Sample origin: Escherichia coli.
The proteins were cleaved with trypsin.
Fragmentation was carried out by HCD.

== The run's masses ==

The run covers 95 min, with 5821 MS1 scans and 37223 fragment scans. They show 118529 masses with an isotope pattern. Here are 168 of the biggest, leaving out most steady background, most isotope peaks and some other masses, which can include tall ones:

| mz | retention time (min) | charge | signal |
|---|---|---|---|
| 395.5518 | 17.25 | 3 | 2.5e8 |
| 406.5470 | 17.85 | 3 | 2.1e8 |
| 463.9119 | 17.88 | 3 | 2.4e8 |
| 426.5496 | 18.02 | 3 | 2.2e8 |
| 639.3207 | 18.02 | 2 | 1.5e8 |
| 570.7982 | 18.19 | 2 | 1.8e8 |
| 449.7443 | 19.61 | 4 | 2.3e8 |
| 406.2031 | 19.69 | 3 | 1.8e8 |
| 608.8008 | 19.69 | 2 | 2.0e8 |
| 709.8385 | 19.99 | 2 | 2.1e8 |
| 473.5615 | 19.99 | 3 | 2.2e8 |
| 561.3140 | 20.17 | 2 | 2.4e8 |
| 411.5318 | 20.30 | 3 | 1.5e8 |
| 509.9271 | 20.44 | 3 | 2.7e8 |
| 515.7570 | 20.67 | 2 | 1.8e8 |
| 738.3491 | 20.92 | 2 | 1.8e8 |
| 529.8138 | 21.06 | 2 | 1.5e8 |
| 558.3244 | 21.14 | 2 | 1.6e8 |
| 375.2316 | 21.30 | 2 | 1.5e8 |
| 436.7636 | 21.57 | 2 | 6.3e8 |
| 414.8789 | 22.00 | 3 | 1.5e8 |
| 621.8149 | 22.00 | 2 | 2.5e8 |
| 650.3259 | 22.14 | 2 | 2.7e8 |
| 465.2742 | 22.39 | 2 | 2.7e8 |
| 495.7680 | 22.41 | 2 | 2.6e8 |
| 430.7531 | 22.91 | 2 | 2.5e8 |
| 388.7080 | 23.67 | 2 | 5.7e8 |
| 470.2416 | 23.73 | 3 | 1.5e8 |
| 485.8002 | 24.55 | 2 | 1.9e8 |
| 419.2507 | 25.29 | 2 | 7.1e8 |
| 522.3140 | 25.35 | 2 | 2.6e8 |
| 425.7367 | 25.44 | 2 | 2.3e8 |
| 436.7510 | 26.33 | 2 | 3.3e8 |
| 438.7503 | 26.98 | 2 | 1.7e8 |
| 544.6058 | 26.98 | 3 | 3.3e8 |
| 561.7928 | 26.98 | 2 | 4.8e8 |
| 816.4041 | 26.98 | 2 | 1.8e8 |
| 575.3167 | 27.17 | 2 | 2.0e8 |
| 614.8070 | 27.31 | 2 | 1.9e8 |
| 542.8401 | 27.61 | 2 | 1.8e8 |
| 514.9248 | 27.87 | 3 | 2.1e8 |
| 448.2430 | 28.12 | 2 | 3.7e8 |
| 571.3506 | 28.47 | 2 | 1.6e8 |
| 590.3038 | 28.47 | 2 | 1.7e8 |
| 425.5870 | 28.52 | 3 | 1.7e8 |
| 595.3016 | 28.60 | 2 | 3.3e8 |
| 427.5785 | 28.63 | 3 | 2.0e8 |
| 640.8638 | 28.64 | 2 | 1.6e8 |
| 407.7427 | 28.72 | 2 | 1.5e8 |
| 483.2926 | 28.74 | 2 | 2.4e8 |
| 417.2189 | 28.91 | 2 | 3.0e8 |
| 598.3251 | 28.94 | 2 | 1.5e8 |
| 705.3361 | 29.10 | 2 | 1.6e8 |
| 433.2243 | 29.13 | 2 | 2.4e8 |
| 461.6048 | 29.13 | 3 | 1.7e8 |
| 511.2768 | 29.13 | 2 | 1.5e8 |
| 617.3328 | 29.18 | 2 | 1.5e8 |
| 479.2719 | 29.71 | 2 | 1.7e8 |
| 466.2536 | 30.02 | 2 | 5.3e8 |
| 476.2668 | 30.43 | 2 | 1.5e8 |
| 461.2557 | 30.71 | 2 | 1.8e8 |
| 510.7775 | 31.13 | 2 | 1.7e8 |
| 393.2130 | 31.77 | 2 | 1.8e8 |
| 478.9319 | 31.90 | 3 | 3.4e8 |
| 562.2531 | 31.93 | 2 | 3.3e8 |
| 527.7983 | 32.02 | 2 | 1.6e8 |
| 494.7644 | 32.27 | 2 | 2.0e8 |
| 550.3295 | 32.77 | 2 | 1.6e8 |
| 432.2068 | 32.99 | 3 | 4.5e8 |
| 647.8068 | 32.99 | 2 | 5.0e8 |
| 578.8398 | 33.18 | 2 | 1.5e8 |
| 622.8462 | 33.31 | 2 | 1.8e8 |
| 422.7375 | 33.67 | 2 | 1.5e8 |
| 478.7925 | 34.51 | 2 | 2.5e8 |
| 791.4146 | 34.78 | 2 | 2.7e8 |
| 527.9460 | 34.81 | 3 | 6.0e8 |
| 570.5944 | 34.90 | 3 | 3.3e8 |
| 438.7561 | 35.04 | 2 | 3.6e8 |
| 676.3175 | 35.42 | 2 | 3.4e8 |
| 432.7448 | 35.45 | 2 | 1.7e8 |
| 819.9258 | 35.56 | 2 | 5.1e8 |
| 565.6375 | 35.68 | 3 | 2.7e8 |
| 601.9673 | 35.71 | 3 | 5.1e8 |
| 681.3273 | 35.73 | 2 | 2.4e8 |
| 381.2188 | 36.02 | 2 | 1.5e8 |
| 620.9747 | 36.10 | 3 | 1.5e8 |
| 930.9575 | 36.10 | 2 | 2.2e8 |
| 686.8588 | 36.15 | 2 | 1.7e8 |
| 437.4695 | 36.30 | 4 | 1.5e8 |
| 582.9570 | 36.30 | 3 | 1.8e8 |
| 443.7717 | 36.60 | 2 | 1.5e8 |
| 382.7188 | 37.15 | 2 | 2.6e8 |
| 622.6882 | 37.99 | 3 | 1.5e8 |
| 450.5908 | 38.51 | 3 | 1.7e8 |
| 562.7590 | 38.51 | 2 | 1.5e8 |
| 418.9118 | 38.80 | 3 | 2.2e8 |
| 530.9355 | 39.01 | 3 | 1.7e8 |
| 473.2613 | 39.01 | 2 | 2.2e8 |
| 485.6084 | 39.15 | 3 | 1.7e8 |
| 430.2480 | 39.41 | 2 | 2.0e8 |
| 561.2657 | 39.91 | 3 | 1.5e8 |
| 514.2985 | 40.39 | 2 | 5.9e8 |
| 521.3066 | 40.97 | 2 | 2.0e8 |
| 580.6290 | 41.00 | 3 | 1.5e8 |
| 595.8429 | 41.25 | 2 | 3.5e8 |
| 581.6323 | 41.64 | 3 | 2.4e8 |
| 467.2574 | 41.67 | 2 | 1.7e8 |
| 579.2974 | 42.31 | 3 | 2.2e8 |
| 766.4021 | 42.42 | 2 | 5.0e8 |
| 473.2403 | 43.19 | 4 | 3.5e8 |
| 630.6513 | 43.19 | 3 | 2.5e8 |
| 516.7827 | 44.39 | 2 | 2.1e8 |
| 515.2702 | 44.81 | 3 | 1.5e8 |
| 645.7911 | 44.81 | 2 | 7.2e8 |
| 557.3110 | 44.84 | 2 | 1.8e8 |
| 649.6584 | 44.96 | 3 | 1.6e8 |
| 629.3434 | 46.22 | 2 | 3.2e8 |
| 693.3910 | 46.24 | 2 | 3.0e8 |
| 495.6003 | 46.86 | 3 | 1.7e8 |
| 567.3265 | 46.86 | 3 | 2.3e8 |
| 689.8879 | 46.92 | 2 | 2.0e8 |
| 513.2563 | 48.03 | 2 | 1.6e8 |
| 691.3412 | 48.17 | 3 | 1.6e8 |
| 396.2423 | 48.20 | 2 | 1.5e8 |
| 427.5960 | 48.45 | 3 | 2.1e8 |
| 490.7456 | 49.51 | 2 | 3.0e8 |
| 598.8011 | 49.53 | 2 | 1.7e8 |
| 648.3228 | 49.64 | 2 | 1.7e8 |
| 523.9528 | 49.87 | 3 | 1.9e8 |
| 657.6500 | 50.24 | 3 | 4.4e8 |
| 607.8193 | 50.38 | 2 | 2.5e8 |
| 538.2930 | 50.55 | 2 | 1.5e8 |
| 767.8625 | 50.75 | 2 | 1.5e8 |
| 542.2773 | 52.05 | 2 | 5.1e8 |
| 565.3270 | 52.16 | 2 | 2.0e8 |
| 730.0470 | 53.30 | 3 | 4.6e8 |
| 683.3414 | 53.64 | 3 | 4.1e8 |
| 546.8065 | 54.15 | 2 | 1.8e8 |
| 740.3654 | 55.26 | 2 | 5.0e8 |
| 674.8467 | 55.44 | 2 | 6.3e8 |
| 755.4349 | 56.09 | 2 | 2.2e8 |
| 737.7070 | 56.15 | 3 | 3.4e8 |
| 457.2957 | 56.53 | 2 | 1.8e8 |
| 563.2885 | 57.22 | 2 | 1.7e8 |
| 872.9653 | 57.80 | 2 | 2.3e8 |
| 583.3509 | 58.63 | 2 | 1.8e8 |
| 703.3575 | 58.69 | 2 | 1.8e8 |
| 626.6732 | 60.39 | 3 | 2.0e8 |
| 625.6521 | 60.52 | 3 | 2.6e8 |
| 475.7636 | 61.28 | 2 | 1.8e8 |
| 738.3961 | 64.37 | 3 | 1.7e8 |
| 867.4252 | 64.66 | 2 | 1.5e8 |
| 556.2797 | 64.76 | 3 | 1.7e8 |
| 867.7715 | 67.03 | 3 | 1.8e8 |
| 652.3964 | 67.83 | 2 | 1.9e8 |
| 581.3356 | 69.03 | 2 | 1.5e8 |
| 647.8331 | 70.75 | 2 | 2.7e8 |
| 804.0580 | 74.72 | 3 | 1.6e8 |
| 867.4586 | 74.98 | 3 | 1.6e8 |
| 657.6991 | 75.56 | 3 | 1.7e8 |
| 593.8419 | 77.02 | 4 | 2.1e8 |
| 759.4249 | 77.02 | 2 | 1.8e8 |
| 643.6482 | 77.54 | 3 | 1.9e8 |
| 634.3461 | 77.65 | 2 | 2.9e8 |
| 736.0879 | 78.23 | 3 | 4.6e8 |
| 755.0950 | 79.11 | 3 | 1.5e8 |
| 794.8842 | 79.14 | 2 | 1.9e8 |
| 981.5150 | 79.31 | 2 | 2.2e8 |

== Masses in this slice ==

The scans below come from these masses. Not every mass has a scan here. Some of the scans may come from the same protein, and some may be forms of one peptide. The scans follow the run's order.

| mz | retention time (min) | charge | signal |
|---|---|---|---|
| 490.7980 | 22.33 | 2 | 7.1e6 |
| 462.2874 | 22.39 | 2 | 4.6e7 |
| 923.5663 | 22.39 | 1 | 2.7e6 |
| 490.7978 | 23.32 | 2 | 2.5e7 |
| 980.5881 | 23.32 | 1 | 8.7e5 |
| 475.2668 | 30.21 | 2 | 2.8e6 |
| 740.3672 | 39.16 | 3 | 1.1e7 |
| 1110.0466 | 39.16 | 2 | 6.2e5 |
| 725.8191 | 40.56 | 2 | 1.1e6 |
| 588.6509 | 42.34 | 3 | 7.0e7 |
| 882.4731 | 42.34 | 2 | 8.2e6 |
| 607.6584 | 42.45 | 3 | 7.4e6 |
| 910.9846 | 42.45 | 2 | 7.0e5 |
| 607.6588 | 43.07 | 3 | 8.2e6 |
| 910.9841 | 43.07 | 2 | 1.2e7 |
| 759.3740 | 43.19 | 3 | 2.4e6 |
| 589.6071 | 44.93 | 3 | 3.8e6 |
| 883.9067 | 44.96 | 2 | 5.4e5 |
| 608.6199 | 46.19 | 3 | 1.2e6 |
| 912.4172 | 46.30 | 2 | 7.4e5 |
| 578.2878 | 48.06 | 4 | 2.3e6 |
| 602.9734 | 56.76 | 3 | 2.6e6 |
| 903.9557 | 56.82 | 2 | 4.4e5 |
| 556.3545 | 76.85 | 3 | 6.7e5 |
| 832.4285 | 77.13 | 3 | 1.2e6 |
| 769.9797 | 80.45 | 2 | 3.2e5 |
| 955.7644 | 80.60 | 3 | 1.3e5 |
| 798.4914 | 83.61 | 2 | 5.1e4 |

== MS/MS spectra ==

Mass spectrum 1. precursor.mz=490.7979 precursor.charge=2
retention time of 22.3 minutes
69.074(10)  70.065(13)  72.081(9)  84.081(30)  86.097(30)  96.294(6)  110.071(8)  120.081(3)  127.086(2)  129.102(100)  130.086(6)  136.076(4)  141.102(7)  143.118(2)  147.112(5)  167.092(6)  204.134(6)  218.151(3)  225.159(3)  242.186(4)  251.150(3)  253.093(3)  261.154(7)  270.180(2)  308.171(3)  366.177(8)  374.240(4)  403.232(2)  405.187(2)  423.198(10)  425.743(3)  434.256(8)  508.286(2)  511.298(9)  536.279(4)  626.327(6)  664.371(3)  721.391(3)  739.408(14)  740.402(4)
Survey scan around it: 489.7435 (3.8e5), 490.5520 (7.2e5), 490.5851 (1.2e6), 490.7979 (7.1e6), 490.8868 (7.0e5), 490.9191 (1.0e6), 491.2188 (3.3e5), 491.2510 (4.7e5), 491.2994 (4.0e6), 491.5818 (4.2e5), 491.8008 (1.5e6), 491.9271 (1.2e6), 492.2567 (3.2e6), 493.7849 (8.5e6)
Peak assignments:
ion	m/z
y1 +K	147.112
y2 +G	204.134
y4 +H(+57.02)L	511.298
y5 +D	626.327
y6 +L	739.408
y7(2+) +K	434.256
b2 +LK	242.186
b5 +LDH(+57.02)	664.371
y1-18	129.102
y1-17	130.086
y6-18	721.391
y7-17(2+)	425.743
b2-17	225.159
int(LDH(+57.02))	423.198
int(LDH(+57.02)L)	536.279
imm K-17	84.081
imm L/I	86.097
imm H	110.071
Peptide matches:
  LKLDH(+57.02)LGK: moderate, 65%

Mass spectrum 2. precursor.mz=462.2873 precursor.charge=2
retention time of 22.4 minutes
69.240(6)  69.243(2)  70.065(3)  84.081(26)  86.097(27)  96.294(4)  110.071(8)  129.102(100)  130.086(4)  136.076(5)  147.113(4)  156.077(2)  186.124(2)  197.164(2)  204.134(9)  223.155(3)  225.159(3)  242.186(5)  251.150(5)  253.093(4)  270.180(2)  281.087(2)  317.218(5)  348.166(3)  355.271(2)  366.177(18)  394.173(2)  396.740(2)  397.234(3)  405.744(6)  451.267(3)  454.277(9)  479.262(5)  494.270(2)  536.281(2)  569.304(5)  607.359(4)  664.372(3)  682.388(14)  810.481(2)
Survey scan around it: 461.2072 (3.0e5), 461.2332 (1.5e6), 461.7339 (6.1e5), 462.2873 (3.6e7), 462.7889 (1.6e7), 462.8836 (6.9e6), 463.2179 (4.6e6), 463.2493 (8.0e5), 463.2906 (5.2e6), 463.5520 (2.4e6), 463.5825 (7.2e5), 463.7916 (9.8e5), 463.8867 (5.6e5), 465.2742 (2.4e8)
Peak assignments:
ion	m/z
y1 +K	147.113
y2 +G	204.134
y3 +L	317.218
y4 +H	454.277
y5 +D	569.304
y6 +L	682.388
y7 +K	810.481
y7(2+)	405.744
b2 +LK	242.186
b3 +L	355.271
b5 +DH	607.359
y1-18	129.102
y1-17	130.086
y2-18	186.124
y6-18	664.372
y7-18(2+)	396.740
y7-17(2+)	397.234
b2-17	225.159
int(LDH)	366.177
int(LDHL)	479.262
int(KLDH)	494.270
imm K-17	84.081
imm L/I	86.097
imm H	110.071
Peptide matches:
  LKLDHLGK: very strong, 99%

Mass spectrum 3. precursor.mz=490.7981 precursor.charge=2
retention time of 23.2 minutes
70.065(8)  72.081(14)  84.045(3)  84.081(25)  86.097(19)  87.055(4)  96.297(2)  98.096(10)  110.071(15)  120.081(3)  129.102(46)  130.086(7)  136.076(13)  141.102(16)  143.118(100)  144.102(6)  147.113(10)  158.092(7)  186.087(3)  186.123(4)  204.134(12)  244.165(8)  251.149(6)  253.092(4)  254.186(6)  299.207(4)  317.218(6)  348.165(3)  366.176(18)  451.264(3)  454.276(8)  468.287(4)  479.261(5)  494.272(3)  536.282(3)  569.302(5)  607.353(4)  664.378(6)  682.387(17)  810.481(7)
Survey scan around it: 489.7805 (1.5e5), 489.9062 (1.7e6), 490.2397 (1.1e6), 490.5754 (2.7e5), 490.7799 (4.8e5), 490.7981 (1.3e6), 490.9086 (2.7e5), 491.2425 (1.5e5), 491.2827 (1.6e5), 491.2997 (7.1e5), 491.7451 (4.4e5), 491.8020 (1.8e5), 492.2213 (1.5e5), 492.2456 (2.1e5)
Relative to scan 2, the neutral mass is about 57.02 Da heavier. The peaks in common include scan 2's y1, y2, y3, y4, y5, y6 and y7. Shifted by that mass: scan 2's b2 to 299.207, b5 to 664.378.
Peak assignments:
ion	m/z
y1 +K	147.113
y2 +G	204.134
y3 +L	317.218
y4 +H	454.276
y5 +D	569.302
y6 +L	682.387
y7 +K	810.481
b2 +(+57.02)-LK	299.207
b5 +LDH	664.378
y1-18	129.102
y1-17	130.086
y2-18	186.123
a1	143.118
int(HL)	251.149
int(DH)	253.092
int(LDH)	366.176
int(LDHL)	479.261
int(KLDH)	494.272
imm K-17	84.081
imm L/I	86.097
imm H	110.071
Peptide matches:
  (+57.02)-LKLDHLGK: strong, 90%

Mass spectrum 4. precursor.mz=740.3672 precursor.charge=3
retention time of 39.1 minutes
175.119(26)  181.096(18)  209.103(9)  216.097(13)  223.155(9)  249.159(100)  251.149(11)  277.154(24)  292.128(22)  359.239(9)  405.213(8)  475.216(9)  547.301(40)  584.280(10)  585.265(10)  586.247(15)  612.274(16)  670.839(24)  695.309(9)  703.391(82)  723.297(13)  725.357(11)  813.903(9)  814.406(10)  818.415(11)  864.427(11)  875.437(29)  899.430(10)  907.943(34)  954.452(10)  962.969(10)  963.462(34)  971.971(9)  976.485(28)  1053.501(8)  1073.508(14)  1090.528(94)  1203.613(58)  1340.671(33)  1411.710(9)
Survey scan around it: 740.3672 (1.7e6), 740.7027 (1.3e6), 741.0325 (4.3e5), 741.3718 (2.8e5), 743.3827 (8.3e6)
Peak assignments:
ion	m/z
y1 +R	175.119
y3 +AI	359.239
y5 +GM	547.301
y7 +GV	703.391
y8 +D	818.415
y9 +G	875.437
y10 +T	976.485
y11 +N	1090.528
y12 +I	1203.613
y13 +H	1340.671
y13(2+)	670.839
y14 +A	1411.710
y16(2+) +TN	813.903
y17(2+) +T	864.427
y18(2+) +S	907.943
y19(2+) +Q	971.971
y20(2+) +Y	1053.501
b2 +IY	277.154
b3 +Q	405.213
y11-17	1073.508
y18-17(2+)	899.430
y19-18(2+)	962.969
y19-17(2+)	963.462
b4-17	475.216
a2	249.159
int(AH)	209.103
int(QS)	216.097
int(HI-28)	223.155
int(HI)	251.149
int(YQ)	292.128
y16(2+) M+1	814.406
Peptide matches:
  IYQSTTNAHINTGDGVGMAIR: very strong, 99%

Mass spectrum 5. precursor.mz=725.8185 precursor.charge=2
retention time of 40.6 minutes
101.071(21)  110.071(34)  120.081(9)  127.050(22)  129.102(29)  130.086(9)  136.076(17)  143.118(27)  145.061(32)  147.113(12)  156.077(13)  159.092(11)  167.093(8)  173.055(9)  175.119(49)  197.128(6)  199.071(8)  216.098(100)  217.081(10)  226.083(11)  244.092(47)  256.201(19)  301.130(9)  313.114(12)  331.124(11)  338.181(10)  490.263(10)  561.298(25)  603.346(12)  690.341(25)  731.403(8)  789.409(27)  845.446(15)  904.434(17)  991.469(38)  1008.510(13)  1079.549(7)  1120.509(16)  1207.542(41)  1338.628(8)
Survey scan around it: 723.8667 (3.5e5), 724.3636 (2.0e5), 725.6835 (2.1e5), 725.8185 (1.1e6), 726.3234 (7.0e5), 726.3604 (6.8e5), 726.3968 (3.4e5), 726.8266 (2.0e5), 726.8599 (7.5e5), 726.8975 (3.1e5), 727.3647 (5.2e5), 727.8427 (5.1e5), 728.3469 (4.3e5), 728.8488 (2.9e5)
Peak assignments:
ion	m/z
y1 +R	175.119
y4 +SLD	490.263
y5 +A	561.298
y6 +E	690.341
y7 +V	789.409
y8 +D	904.434
y9 +S	991.469
y10 +E	1120.509
y11 +S	1207.542
b1 +(+57.02)-D	173.055
b2 +A	244.092
b3 +S	331.124
b2-18	226.083
b3-18	313.114
a1	145.061
a2	216.098
int(SE-18)	199.071
int(SE)	217.081
Peptide matches:
  (+57.02)-DASESDVEASLDR: moderate, 80%
  D(+57.02)ASESDVEASLDR: very weak, 10%

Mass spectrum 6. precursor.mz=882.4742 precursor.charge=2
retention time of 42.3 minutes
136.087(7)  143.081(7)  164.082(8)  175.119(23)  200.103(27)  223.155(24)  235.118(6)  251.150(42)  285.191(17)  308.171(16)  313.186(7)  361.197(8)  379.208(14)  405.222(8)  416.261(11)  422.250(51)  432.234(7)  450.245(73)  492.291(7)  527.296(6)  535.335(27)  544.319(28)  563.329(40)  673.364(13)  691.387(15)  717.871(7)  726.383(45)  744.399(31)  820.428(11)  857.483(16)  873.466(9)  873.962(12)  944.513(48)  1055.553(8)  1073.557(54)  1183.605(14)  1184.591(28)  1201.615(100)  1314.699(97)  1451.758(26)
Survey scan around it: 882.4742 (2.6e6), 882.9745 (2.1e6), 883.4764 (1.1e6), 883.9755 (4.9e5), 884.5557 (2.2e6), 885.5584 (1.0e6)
Peak assignments:
ion	m/z
y1 +R	175.119
y4 +GAL	416.261
y5 +Q	544.319
y6 +E	673.364
y7 +A	744.399
y8 +I	857.483
y9 +S	944.513
y10 +E	1073.557
y11 +Q	1201.615
y12 +L	1314.699
y13 +H	1451.758
y13(2+)	726.383
b2 +AA	143.081
b3 +G	200.103
b4 +L	313.186
b5 +H	450.245
b6 +L	563.329
b7 +Q	691.387
b8 +E	820.428
y5-17	527.296
y10-18	1055.553
y11-18	1183.605
y11-17	1184.591
y13-17(2+)	717.871
b5-18	432.234
a4	285.191
a5	422.250
a6	535.335
p-18(2+)	873.466
p-17(2+)	873.962
int(LH-28)	223.155
int(LH)	251.150
int(GLH)	308.171
int(HLQ)	379.208
int(LHLQ)	492.291
Peptide matches:
  AAGLHLQESIAEQGALR: very strong, 99%

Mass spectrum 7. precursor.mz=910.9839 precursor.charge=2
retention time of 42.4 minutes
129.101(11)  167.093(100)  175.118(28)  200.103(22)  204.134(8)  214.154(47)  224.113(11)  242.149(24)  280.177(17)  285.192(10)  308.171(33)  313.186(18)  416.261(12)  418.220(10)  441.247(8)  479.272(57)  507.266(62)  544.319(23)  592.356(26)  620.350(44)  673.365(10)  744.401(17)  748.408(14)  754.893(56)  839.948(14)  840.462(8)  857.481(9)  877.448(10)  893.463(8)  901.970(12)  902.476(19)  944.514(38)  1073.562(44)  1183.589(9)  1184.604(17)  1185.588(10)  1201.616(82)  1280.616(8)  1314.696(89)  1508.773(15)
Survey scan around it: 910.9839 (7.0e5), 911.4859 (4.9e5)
Compared with scan 6, this peptide measures about 57.02 Da heavier. Recurring here: that scan's y5, y6, y7, y8, y9, y10, y11 and y12. Moved by the same mass: that scan's b5 to 507.266, b6 to 620.350, b7 to 748.408, b8 to 877.448, y13 to 1508.773.
Peak assignments:
ion	m/z
y1 +R	175.118
y4 +GAL	416.261
y5 +Q	544.319
y6 +E	673.365
y7 +A	744.401
y8 +I	857.481
y9 +S	944.514
y10 +E	1073.562
y11 +Q	1201.616
y12 +L	1314.696
y13 +H(+57.02)	1508.773
y13(2+)	754.893
y15(2+) +GL	839.948
b3 +AAG	200.103
b4 +L	313.186
b5 +H(+57.02)	507.266
b6 +L	620.350
b7 +Q	748.408
b8 +E	877.448
y8-17	840.462
a4	285.192
a5	479.272
a6	592.356
p-18(2+)	901.970
p-17(2+)	902.476
int(LQ-28)	214.154
int(LQ)	242.149
int(LH(+57.02)-28)	280.177
int(LH(+57.02))	308.171
Peptide matches:
  AAGLH(+57.02)LQESIAEQGALR: strong, 90%

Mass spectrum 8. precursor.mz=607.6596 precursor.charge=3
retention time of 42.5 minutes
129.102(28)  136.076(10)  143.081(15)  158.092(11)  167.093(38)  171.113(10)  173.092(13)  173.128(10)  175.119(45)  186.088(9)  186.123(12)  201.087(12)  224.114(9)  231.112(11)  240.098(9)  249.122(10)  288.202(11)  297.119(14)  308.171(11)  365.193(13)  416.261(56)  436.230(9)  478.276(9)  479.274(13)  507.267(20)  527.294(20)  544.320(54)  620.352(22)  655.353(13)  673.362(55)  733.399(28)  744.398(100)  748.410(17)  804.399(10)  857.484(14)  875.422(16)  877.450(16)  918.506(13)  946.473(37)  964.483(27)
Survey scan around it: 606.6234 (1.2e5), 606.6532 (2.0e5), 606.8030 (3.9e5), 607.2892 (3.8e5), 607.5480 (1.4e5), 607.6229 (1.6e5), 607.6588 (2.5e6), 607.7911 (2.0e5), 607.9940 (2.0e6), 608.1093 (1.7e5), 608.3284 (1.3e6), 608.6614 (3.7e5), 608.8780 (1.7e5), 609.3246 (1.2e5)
Peak assignments:
ion	m/z
y1 +R	175.119
y2 +L	288.202
y4 +GA	416.261
y5 +Q	544.320
y6 +E	673.362
y7 +A	744.398
y8 +I	857.484
b2 +AA	143.081
b5 +GLH(+57.02)	507.267
b6 +L	620.352
b7 +Q	748.410
b8 +E	877.450
b9 +S	964.483
y1-17	158.092
y5-17	527.294
y6-18	655.353
b9-18	946.473
a5	479.274
int(GL)	171.113
int(AE-28)	173.092
int(QG)	186.088
int(AE)	201.087
int(LH(+57.02))	308.171
int(GLH(+57.02))	365.193
int(H(+57.02)LQ)	436.230
int(GLH(+57.02)L)	478.276
Peptide matches:
  AAGLH(+57.02)LQESIAEQGALR: weak, 45%
  (+57.02)-AAGLHLQESIAEQGALR: very weak, 25%

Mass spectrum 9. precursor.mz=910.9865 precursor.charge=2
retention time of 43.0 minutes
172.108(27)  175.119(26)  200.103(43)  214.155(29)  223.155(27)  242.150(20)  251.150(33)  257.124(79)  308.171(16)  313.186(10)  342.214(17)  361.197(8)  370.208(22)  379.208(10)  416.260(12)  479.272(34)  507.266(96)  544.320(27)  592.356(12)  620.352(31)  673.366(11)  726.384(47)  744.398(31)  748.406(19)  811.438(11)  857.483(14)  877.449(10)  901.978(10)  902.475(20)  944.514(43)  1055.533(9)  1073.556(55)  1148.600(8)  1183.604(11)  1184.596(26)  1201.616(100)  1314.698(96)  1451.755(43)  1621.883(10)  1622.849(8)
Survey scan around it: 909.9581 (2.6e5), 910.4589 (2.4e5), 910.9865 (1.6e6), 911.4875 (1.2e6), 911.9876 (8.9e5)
Same precursor as scan 7. A modification may sit on another residue here, which would move the fragments between the two sites. The peaks in common include that scan's y5, y6, y7, y8, y9, y10, y11 and y12.
Peak assignments:
ion	m/z
y1 +R	175.119
y4 +GAL	416.260
y5 +Q	544.320
y6 +E	673.366
y7 +A	744.398
y8 +I	857.483
y9 +S	944.514
y10 +E	1073.556
y11 +Q	1201.616
y12 +L	1314.698
y13 +H	1451.755
y13(2+)	726.384
y15(2+) +GL	811.438
b2 +(+57.02)-AA	200.103
b3 +G	257.124
b4 +L	370.208
b5 +H	507.266
b6 +L	620.352
b7 +Q	748.406
b8 +E	877.449
b11 +SIA	1148.600
y3-17	342.214
y11-18	1183.604
y11-17	1184.596
a2	172.108
a5	479.272
a6	592.356
p-18(2+)	901.978
p-17(2+)	902.475
int(LQ-28)	214.155
int(LH-28)	223.155
int(LQ)	242.150
int(LH)	251.150
int(GLH)	308.171
int(HLQ)	379.208
Peptide matches:
  (+57.02)-AAGLHLQESIAEQGALR: moderate, 75%

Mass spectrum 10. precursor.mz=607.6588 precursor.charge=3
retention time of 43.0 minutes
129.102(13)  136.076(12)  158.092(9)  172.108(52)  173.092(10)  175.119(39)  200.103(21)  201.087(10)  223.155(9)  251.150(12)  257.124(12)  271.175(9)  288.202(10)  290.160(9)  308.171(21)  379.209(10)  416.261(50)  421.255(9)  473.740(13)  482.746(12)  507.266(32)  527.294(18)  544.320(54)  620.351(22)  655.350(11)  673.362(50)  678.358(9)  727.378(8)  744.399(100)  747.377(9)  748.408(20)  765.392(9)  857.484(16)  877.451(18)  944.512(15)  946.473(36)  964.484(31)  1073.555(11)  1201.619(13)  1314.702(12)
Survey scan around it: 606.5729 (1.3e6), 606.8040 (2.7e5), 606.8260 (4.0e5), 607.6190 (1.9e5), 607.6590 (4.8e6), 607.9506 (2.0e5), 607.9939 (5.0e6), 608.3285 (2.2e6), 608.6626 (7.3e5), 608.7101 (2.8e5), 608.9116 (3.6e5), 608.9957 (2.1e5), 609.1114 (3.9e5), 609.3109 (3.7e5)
The same neutral mass as scan 7, in a different charge state. A modification may sit on another residue here, which would move the fragments between the two sites. Shared peaks include that scan's y5, y6, y7, y8, y9, y10, y11 and y12.
Peak assignments:
ion	m/z
y1 +R	175.119
y2 +L	288.202
y4 +GA	416.261
y5 +Q	544.320
y6 +E	673.362
y7 +A	744.399
y8 +I	857.484
y9 +S	944.512
y10 +E	1073.555
y11 +Q	1201.619
y12 +L	1314.702
b2 +(+57.02)-AA	200.103
b3 +G	257.124
b5 +LH	507.266
b6 +L	620.351
b7 +Q	748.408
b8 +E	877.451
b9 +S	964.484
b9(2+)	482.746
y1-17	158.092
y2-17	271.175
y5-17	527.294
y6-18	655.350
y7-17	727.378
b9-18	946.473
b9-18(2+)	473.740
a2	172.108
int(AE-28)	173.092
int(AE)	201.087
int(LH-28)	223.155
int(LH)	251.150
int(GLH)	308.171
int(HLQ)	379.209
int(GLHL)	421.255
Peptide matches:
  (+57.02)-AAGLHLQESIAEQGALR: moderate, 70%

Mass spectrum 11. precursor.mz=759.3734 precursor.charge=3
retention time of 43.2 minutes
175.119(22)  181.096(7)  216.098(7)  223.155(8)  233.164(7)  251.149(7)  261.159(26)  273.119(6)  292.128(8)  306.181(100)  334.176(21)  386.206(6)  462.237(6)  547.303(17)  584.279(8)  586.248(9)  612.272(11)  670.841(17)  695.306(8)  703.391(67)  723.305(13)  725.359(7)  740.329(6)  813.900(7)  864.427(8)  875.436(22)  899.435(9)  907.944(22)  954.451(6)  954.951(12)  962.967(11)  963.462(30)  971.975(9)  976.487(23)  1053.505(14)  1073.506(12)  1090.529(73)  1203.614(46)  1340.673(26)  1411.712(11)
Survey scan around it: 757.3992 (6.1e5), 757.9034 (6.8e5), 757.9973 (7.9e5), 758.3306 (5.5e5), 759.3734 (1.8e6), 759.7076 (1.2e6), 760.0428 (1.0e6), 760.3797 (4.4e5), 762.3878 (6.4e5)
Against scan 4, the neutral mass is about 57.02 Da heavier. The peaks in common include that scan's y13, y13(2+), y14, y16(2+), y17(2+), y18(2+), y19(2+) and y20(2+). Moved by the same mass: that scan's b2 to 334.176, b3 to 462.237.
Peak assignments:
ion	m/z
y1 +R	175.119
y5	547.303
y7 +GV	703.391
y9 +GD	875.436
y10 +T	976.487
y11 +N	1090.529
y12 +I	1203.614
y13 +H	1340.673
y13(2+)	670.841
y14 +A	1411.712
y16(2+) +TN	813.900
y17(2+) +T	864.427
y18(2+) +S	907.944
y19(2+) +Q	971.975
y20(2+) +Y	1053.505
b2 +(+57.02)-IY	334.176
b3 +Q	462.237
b9	1073.506
y18-17(2+)	899.435
y19-18(2+)	962.967
y19-17(2+)	963.462
a2	306.181
int(QS)	216.098
int(HI-28)	223.155
int(HI)	251.149
int(NTG)	273.119
int(YQ)	292.128
int(INTG)	386.206
Peptide matches:
  (+57.02)-IYQSTTNAHINTGDGVGMAIR: moderate, 80%

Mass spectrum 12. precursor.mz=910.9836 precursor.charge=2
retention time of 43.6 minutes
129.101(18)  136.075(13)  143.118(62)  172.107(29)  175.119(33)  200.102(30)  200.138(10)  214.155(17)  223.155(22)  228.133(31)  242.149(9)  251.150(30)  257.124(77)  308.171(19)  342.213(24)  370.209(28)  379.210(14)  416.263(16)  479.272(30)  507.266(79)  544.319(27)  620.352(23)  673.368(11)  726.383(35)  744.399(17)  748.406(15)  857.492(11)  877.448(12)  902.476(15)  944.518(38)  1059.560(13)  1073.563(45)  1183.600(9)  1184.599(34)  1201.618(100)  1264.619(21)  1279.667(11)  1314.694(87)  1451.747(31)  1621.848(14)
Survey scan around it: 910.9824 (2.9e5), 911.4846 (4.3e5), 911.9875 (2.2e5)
Same precursor as scan 7. A modification may sit on another residue here, which would move the fragments between the two sites. Recurring here: scan 7's y5, y6, y7, y8, y9, y10, y11 and y12.
Peak assignments:
ion	m/z
y1 +R	175.119
y4 +GAL	416.263
y5 +Q	544.319
y6 +E	673.368
y7 +A	744.399
y8 +I	857.492
y9 +S	944.518
y10 +E	1073.563
y11 +Q	1201.618
y12 +L	1314.694
y13 +H	1451.747
y13(2+)	726.383
y15 +GL	1621.848
b2 +(+57.02)-AA	200.102
b3 +G	257.124
b4 +L	370.209
b5 +H	507.266
b6 +L	620.352
b7 +Q	748.406
b8 +E	877.448
y3-17	342.213
y11-18	1183.600
y11-17	1184.599
b10-18	1059.560
a2	172.107
a5	479.272
p-17(2+)	902.476
int(LQ-28)	214.155
int(LH-28)	223.155
int(LQ)	242.149
int(LH)	251.150
int(GLH)	308.171
int(HLQ)	379.210
Peptide matches:
  (+57.02)-AAGLHLQESIAEQGALR: moderate, 75%

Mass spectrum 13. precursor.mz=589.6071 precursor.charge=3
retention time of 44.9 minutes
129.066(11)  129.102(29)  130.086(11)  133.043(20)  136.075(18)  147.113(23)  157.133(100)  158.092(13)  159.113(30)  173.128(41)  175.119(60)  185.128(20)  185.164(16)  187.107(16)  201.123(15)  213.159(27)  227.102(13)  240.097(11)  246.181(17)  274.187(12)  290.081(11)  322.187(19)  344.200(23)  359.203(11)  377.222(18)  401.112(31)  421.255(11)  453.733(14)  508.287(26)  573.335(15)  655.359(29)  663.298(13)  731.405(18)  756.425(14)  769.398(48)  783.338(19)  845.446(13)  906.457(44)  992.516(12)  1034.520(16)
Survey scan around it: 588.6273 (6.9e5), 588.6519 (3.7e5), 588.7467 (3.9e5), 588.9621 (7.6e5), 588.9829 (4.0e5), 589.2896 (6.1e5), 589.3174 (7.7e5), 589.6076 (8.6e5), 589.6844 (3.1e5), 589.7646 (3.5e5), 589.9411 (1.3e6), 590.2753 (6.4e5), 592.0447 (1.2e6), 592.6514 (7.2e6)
Peak assignments:
ion	m/z
y1 +R	175.119
y2 +F	322.187
y3 +V	421.255
y4 +S	508.287
y5 +F	655.359
y6 +N	769.398
y7 +H	906.457
y7(2+)	453.733
y8 +Q	1034.520
y10(2+) +C(+57.02)M	663.298
b2 +AL	185.128
y1-17	158.092
y12-17(2+)	783.338
a2	157.133
int(EC(+57.02))	290.081
imm C(cam)	133.043
Peptide matches:
  ALQEC(+57.02)MQHNFSVFR: very strong, 99%
Probable second peptide in the scan: SVFNSAGLEVR, 2+, precursor 589.81. Ions: b2 187.107, y2 274.187, y5 573.335, y7 731.405, y8 845.446, y9 992.516

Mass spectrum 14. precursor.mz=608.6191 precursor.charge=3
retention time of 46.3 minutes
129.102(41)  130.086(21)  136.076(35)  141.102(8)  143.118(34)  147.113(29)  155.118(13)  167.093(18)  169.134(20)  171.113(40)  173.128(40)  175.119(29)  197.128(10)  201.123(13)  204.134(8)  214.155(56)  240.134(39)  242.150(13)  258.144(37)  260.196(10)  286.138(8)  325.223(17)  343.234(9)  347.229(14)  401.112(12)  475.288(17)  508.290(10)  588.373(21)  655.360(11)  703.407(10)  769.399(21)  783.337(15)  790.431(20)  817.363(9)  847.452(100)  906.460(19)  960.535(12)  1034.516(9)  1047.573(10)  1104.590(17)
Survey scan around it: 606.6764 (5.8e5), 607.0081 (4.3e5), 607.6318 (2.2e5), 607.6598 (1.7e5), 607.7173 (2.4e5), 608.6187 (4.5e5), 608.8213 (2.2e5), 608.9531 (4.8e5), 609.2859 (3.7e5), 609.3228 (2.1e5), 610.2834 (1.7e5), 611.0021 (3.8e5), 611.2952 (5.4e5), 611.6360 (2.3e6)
Peak assignments:
ion	m/z
y1 +R	175.119
y4 +SVF	508.290
y5 +F	655.360
y6 +N	769.399
y7 +H	906.460
y8 +Q	1034.516
b2 +(+57.02)-AL	242.150
y12-17(2+)	783.337
a2	214.155
Peptide matches:
  (+57.02)-ALQEC(+57.02)MQHNFSVFR: very weak, 35%

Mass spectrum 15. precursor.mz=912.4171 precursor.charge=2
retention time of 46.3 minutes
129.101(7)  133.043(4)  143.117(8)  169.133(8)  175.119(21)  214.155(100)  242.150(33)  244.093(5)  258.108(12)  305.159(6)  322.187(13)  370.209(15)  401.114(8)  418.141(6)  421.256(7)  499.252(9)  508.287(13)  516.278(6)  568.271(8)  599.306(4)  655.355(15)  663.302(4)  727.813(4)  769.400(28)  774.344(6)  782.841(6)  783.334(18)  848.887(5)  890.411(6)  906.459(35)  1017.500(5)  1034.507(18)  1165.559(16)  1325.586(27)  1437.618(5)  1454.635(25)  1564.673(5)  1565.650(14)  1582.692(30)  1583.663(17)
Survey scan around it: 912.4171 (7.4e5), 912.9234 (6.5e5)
Against scan 13, this peptide measures about 57.02 Da heavier. The peaks in common include scan 13's y2, y3, y4, y5, y6, y7, y8 and y10(2+). Shifted by that mass: that scan's b2 to 242.150.
Peak assignments:
ion	m/z
y1 +R	175.119
y2 +F	322.187
y3 +V	421.256
y4 +S	508.287
y5 +F	655.355
y6 +N	769.400
y7 +H	906.459
y8 +Q	1034.507
y9 +M	1165.559
y10 +C(+57.02)	1325.586
y10(2+)	663.302
y11 +E	1454.635
y11(2+)	727.813
y12 +Q	1582.692
b2 +(+57.02)-AL	242.150
b3 +Q	370.209
b4 +E	499.252
y2-17	305.159
y8-17	1017.500
y11-17	1437.618
y12-18	1564.673
y12-17	1565.650
y12-18(2+)	782.841
y12-17(2+)	783.334
a2	214.155
int(QE)	258.108
int(QEC(+57.02))	418.141
imm C(cam)	133.043
Peptide matches:
  (+57.02)-ALQEC(+57.02)MQHNFSVFR: moderate, 70%

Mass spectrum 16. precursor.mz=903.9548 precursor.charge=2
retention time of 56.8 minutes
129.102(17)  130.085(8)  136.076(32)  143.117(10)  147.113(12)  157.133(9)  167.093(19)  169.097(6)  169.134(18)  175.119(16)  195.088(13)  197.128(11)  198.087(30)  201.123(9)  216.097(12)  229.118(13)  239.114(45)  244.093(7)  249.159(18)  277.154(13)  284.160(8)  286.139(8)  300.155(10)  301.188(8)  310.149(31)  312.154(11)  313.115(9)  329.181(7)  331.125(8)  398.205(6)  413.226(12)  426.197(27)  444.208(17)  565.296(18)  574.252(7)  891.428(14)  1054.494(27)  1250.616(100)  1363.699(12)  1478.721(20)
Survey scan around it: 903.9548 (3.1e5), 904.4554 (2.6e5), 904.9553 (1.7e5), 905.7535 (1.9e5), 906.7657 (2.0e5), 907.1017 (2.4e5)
Peak assignments:
ion	m/z
y1 +R	175.119
y3 +HT	413.226
y7	891.428
y8 +Y	1054.494
y10 +PV	1250.616
y11 +L	1363.699
y12 +D	1478.721
b3 +GSA	216.097
b4 +I	329.181
b5 +D	444.208
b3-18	198.087
b5-18	426.197
a4	301.188
int(PV-28)	169.134
int(PV)	197.128
int(ID-28)	201.123
int(ID)	229.118
int(HT)	239.114
int(AID)	300.155
imm Y	136.076
Peptide matches:
  GSAIDLPVYSYVEHTR: very strong, 99%

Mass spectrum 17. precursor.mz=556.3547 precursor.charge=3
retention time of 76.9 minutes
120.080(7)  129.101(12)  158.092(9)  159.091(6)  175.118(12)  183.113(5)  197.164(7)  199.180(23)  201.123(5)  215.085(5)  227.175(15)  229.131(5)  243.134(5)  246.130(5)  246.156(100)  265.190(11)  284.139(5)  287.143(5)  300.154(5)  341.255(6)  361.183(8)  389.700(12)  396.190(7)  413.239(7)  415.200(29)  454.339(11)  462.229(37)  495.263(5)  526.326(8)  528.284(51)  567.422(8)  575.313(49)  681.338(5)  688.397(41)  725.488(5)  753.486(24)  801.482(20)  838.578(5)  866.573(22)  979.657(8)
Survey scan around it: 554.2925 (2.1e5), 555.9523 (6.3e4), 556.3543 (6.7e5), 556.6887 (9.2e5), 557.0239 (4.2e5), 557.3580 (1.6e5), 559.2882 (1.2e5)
Peak assignments:
ion	m/z
y1 +R	175.118
y2 +A	246.156
y3 +D	361.183
y4 +T	462.229
y5 +L	575.313
y6 +L	688.397
y7 +L	801.482
b3 +KVI	341.255
b4 +I	454.339
b5 +L	567.422
b7 +EG	753.486
b8 +I	866.573
b9 +L	979.657
y1-17	158.092
y2-17	229.131
a7	725.488
a8	838.578
int(II-28)	199.180
int(II)	227.175
int(LE)	243.134
int(LEG)	300.154
int(ILEG)	413.239
Peptide matches:
  KVIILEGILLLTDAR: very strong, 99%

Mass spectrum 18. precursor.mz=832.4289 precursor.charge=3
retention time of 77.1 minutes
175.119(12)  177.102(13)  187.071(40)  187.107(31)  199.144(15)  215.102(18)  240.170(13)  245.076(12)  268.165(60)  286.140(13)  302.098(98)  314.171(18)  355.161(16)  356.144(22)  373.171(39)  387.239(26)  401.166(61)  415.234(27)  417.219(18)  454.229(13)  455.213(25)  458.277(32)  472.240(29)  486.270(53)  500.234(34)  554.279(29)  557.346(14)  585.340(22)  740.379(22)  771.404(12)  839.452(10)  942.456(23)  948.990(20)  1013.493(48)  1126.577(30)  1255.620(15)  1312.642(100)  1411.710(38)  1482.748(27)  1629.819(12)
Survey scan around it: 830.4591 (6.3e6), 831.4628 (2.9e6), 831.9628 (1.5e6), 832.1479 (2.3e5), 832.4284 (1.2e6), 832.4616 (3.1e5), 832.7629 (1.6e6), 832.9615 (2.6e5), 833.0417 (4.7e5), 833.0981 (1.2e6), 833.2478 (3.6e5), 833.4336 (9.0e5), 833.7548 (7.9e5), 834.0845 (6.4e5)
Peak assignments:
ion	m/z
y1 +R	175.119
y4 +GAN	417.219
y5 +H	554.279
y7 +SV	740.379
y8 +V	839.452
y9 +C	942.456
y10 +A	1013.493
y11 +I	1126.577
y12 +E	1255.620
y13 +G	1312.642
y14 +V	1411.710
y15 +A	1482.748
y16 +F	1629.819
y19(2+) +PGL	948.990
b2 +GE	187.071
b3 +D	302.098
b4 +V	401.166
b5 +V	500.234
a4	373.171
a5	472.240
int(VS)	187.107
int(VV)	199.144
int(DV)	215.102
int(ED)	245.076
int(PGL)	268.165
int(VGE)	286.140
int(DVV)	314.171
int(PGLF)	415.234
int(PGLFA)	486.270
int(PGLFAV)	585.340
Peptide matches:
  GEDVVVPGLFAVGEIACVSVHGANR: very strong, 99%

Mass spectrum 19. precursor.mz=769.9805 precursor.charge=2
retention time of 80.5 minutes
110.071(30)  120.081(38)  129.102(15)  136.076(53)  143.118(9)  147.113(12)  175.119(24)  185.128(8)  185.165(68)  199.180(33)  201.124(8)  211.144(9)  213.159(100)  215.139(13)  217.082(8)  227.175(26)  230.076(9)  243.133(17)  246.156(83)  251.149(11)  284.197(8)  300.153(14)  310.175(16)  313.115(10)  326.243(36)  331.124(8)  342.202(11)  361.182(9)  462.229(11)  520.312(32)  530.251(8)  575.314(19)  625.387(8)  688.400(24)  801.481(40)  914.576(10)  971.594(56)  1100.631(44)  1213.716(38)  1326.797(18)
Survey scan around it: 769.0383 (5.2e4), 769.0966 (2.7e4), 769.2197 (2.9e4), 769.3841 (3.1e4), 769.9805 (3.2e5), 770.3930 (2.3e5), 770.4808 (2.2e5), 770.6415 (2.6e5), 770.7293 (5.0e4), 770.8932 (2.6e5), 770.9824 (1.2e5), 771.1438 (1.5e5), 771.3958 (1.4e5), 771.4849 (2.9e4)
Relative to scan 17, the neutral mass is about 128.10 Da lighter. Shared peaks include scan 17's y1, y2, y3, y4, y5, y6 and y7. Shifted by that mass: scan 17's b3 to 213.159 (b2 here), b4 to 326.243 (b3 here), b7 to 625.387 (b6 here).
Peak assignments:
ion	m/z
y1 +R	175.119
y2 +A	246.156
y3 +D	361.182
y4 +T	462.229
y5 +L	575.314
y6 +L	688.400
y7 +L	801.481
y9 +GI	971.594
y10 +E	1100.631
y11 +L	1213.716
y12 +I	1326.797
b2 +VI	213.159
b3 +I	326.243
b6 +LEG	625.387
a2	185.165
int(II-28)	199.180
int(LT)	215.139
int(TD)	217.082
int(II)	227.175
int(LE)	243.133
int(GIL)	284.197
int(LEG)	300.153
Peptide matches:
  VIILEGILLLTDAR: very strong, 99%

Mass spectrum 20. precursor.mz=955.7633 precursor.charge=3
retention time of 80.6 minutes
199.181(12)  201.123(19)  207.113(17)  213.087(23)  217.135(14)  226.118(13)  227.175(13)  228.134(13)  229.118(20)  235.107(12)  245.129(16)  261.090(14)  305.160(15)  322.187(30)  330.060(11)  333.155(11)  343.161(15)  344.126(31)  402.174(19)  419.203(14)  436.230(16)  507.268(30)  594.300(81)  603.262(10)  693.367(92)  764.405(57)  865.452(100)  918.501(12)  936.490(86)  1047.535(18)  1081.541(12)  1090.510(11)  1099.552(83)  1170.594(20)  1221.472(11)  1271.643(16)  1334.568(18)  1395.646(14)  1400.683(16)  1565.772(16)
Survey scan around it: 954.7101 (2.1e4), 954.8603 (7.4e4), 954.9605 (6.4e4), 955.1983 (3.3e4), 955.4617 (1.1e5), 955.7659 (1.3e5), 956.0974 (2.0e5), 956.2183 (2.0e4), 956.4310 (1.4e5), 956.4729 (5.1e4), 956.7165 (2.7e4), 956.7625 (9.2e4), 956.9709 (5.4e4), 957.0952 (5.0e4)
Peak assignments:
ion	m/z
y2 +FR	322.187
y3 +N	436.230
y4 +A	507.268
y5 +S	594.300
y6 +V	693.367
y7 +A	764.405
y8 +T	865.452
y9 +A	936.490
y10 +Y	1099.552
y11 +A	1170.594
y12 +T	1271.643
y13 +E	1400.683
b2 +VE	229.118
b8	1221.472
b9 +L	1334.568
y2-17	305.160
y3-17	419.203
y10-18	1081.541
a2	201.123
int(AY-28)	207.113
int(NL)	228.134
int(AY)	235.107
int(ME)	261.090
int(ANF)	333.155
int(LDN)	343.161
Peptide matches:
  VEC(+305.07)LELDNLMETAYATAVSANFR: moderate, 80%

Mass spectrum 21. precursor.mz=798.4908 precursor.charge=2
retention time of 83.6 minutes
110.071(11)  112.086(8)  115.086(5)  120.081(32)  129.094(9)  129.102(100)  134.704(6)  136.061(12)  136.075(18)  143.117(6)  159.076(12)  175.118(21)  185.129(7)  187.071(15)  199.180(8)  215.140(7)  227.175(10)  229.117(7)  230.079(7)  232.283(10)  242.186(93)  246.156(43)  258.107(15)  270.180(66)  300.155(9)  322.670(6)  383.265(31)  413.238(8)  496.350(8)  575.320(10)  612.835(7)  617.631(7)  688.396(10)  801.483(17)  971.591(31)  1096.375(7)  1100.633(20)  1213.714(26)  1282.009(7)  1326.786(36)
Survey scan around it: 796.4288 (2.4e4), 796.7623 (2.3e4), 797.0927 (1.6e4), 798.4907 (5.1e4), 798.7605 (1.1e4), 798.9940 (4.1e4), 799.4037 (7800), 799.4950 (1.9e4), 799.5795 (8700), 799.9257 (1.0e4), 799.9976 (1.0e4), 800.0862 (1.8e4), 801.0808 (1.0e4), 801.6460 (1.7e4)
Relative to scan 19, this peptide measures about 57.02 Da heavier. Shared peaks include scan 19's y2, y5, y6, y7, y9, y10, y11 and y12. Moved by the same mass: scan 19's b2 to 270.180, b3 to 383.265.
Peak assignments:
ion	m/z
y1 +R	175.118
y2 +A	246.156
y5 +LTD	575.320
y6 +L	688.396
y7 +L	801.483
y9 +GI	971.591
y10 +E	1100.633
y11 +L	1213.714
y12 +I	1326.786
b2 +(+57.02)-VI	270.180
b3 +I	383.265
b4 +L	496.350
a1	129.102
a2	242.186
int(EG-28)	159.076
int(EG)	187.071
int(II-28)	199.180
int(LT)	215.140
int(II)	227.175
int(LEG)	300.155
int(ILEG)	413.238
imm R-17	112.086
Peptide matches:
  (+57.02)-VIILEGILLLTDAR: moderate, 65%

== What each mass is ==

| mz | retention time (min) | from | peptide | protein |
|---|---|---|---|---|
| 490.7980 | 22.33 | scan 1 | LKLDH(+57.02)LGK (uncertain) | sdhA, if the peptide is right |
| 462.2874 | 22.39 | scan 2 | LKLDHLGK | sdhA |
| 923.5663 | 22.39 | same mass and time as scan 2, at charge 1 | LKLDHLGK | sdhA |
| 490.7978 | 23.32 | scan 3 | (+57.02)-LKLDHLGK | sdhA |
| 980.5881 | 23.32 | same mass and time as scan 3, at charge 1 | (+57.02)-LKLDHLGK | sdhA |
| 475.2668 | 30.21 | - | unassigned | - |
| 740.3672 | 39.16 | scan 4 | IYQSTTNAHINTGDGVGMAIR | sdhA |
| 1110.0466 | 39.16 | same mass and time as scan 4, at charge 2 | IYQSTTNAHINTGDGVGMAIR | sdhA |
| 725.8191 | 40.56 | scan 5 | (+57.02)-DASESDVEASLDR (site uncertain) | sdhA |
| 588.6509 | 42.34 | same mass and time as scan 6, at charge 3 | AAGLHLQESIAEQGALR | sdhA |
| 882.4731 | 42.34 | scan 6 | AAGLHLQESIAEQGALR | sdhA |
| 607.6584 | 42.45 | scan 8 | AAGLH(+57.02)LQESIAEQGALR (only a guess) | sdhA, if the peptide is right |
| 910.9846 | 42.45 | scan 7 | AAGLH(+57.02)LQESIAEQGALR | sdhA |
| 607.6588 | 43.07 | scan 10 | (+57.02)-AAGLHLQESIAEQGALR (uncertain) | sdhA, if the peptide is right |
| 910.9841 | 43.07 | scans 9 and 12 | (+57.02)-AAGLHLQESIAEQGALR (uncertain) | sdhA, if the peptide is right |
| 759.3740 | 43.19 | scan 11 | (+57.02)-IYQSTTNAHINTGDGVGMAIR (uncertain) | sdhA, if the peptide is right |
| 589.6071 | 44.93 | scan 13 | ALQEC(+57.02)MQHNFSVFR | sdhA |
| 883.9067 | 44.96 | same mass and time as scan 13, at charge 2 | ALQEC(+57.02)MQHNFSVFR | sdhA |
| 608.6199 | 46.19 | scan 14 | (+57.02)-ALQEC(+57.02)MQHNFSVFR (only a guess) | sdhA, if the peptide is right |
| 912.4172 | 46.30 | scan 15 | (+57.02)-ALQEC(+57.02)MQHNFSVFR (uncertain) | sdhA, if the peptide is right |
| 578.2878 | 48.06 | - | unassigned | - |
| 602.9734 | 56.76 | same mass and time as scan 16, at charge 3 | GSAIDLPVYSYVEHTR | udk |
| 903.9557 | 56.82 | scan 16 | GSAIDLPVYSYVEHTR | udk |
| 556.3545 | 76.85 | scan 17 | KVIILEGILLLTDAR | udk |
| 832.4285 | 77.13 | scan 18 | GEDVVVPGLFAVGEIACVSVHGANR | sdhA |
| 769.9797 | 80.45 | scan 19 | VIILEGILLLTDAR | udk |
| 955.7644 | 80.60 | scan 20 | VEC(+305.07)LELDNLMETAYATAVSANFR (uncertain) | sdhA, if the peptide is right |
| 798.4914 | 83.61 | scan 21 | (+57.02)-VIILEGILLLTDAR (uncertain) | udk, if the peptide is right |

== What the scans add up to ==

- Scans 2, 3, 4, 5, 6, 7, 13 and 18: 6 peptides of Succinate dehydrogenase flavoprotein subunit (sdhA, P0AC43). These scans cover residues 208-228, 313-320, 375-399, 414-443 and 462-475 of its 588 residues. Scans 1, 8, 9, 10, 11, 12, 14, 15 and 20 may belong here too.
- Scans 16, 17 and 19: 3 peptides of Uridine kinase (udk, P0A8F6). These scans cover residues 87-102 and 113-127 of its 213 residues. Scan 21 may belong here too.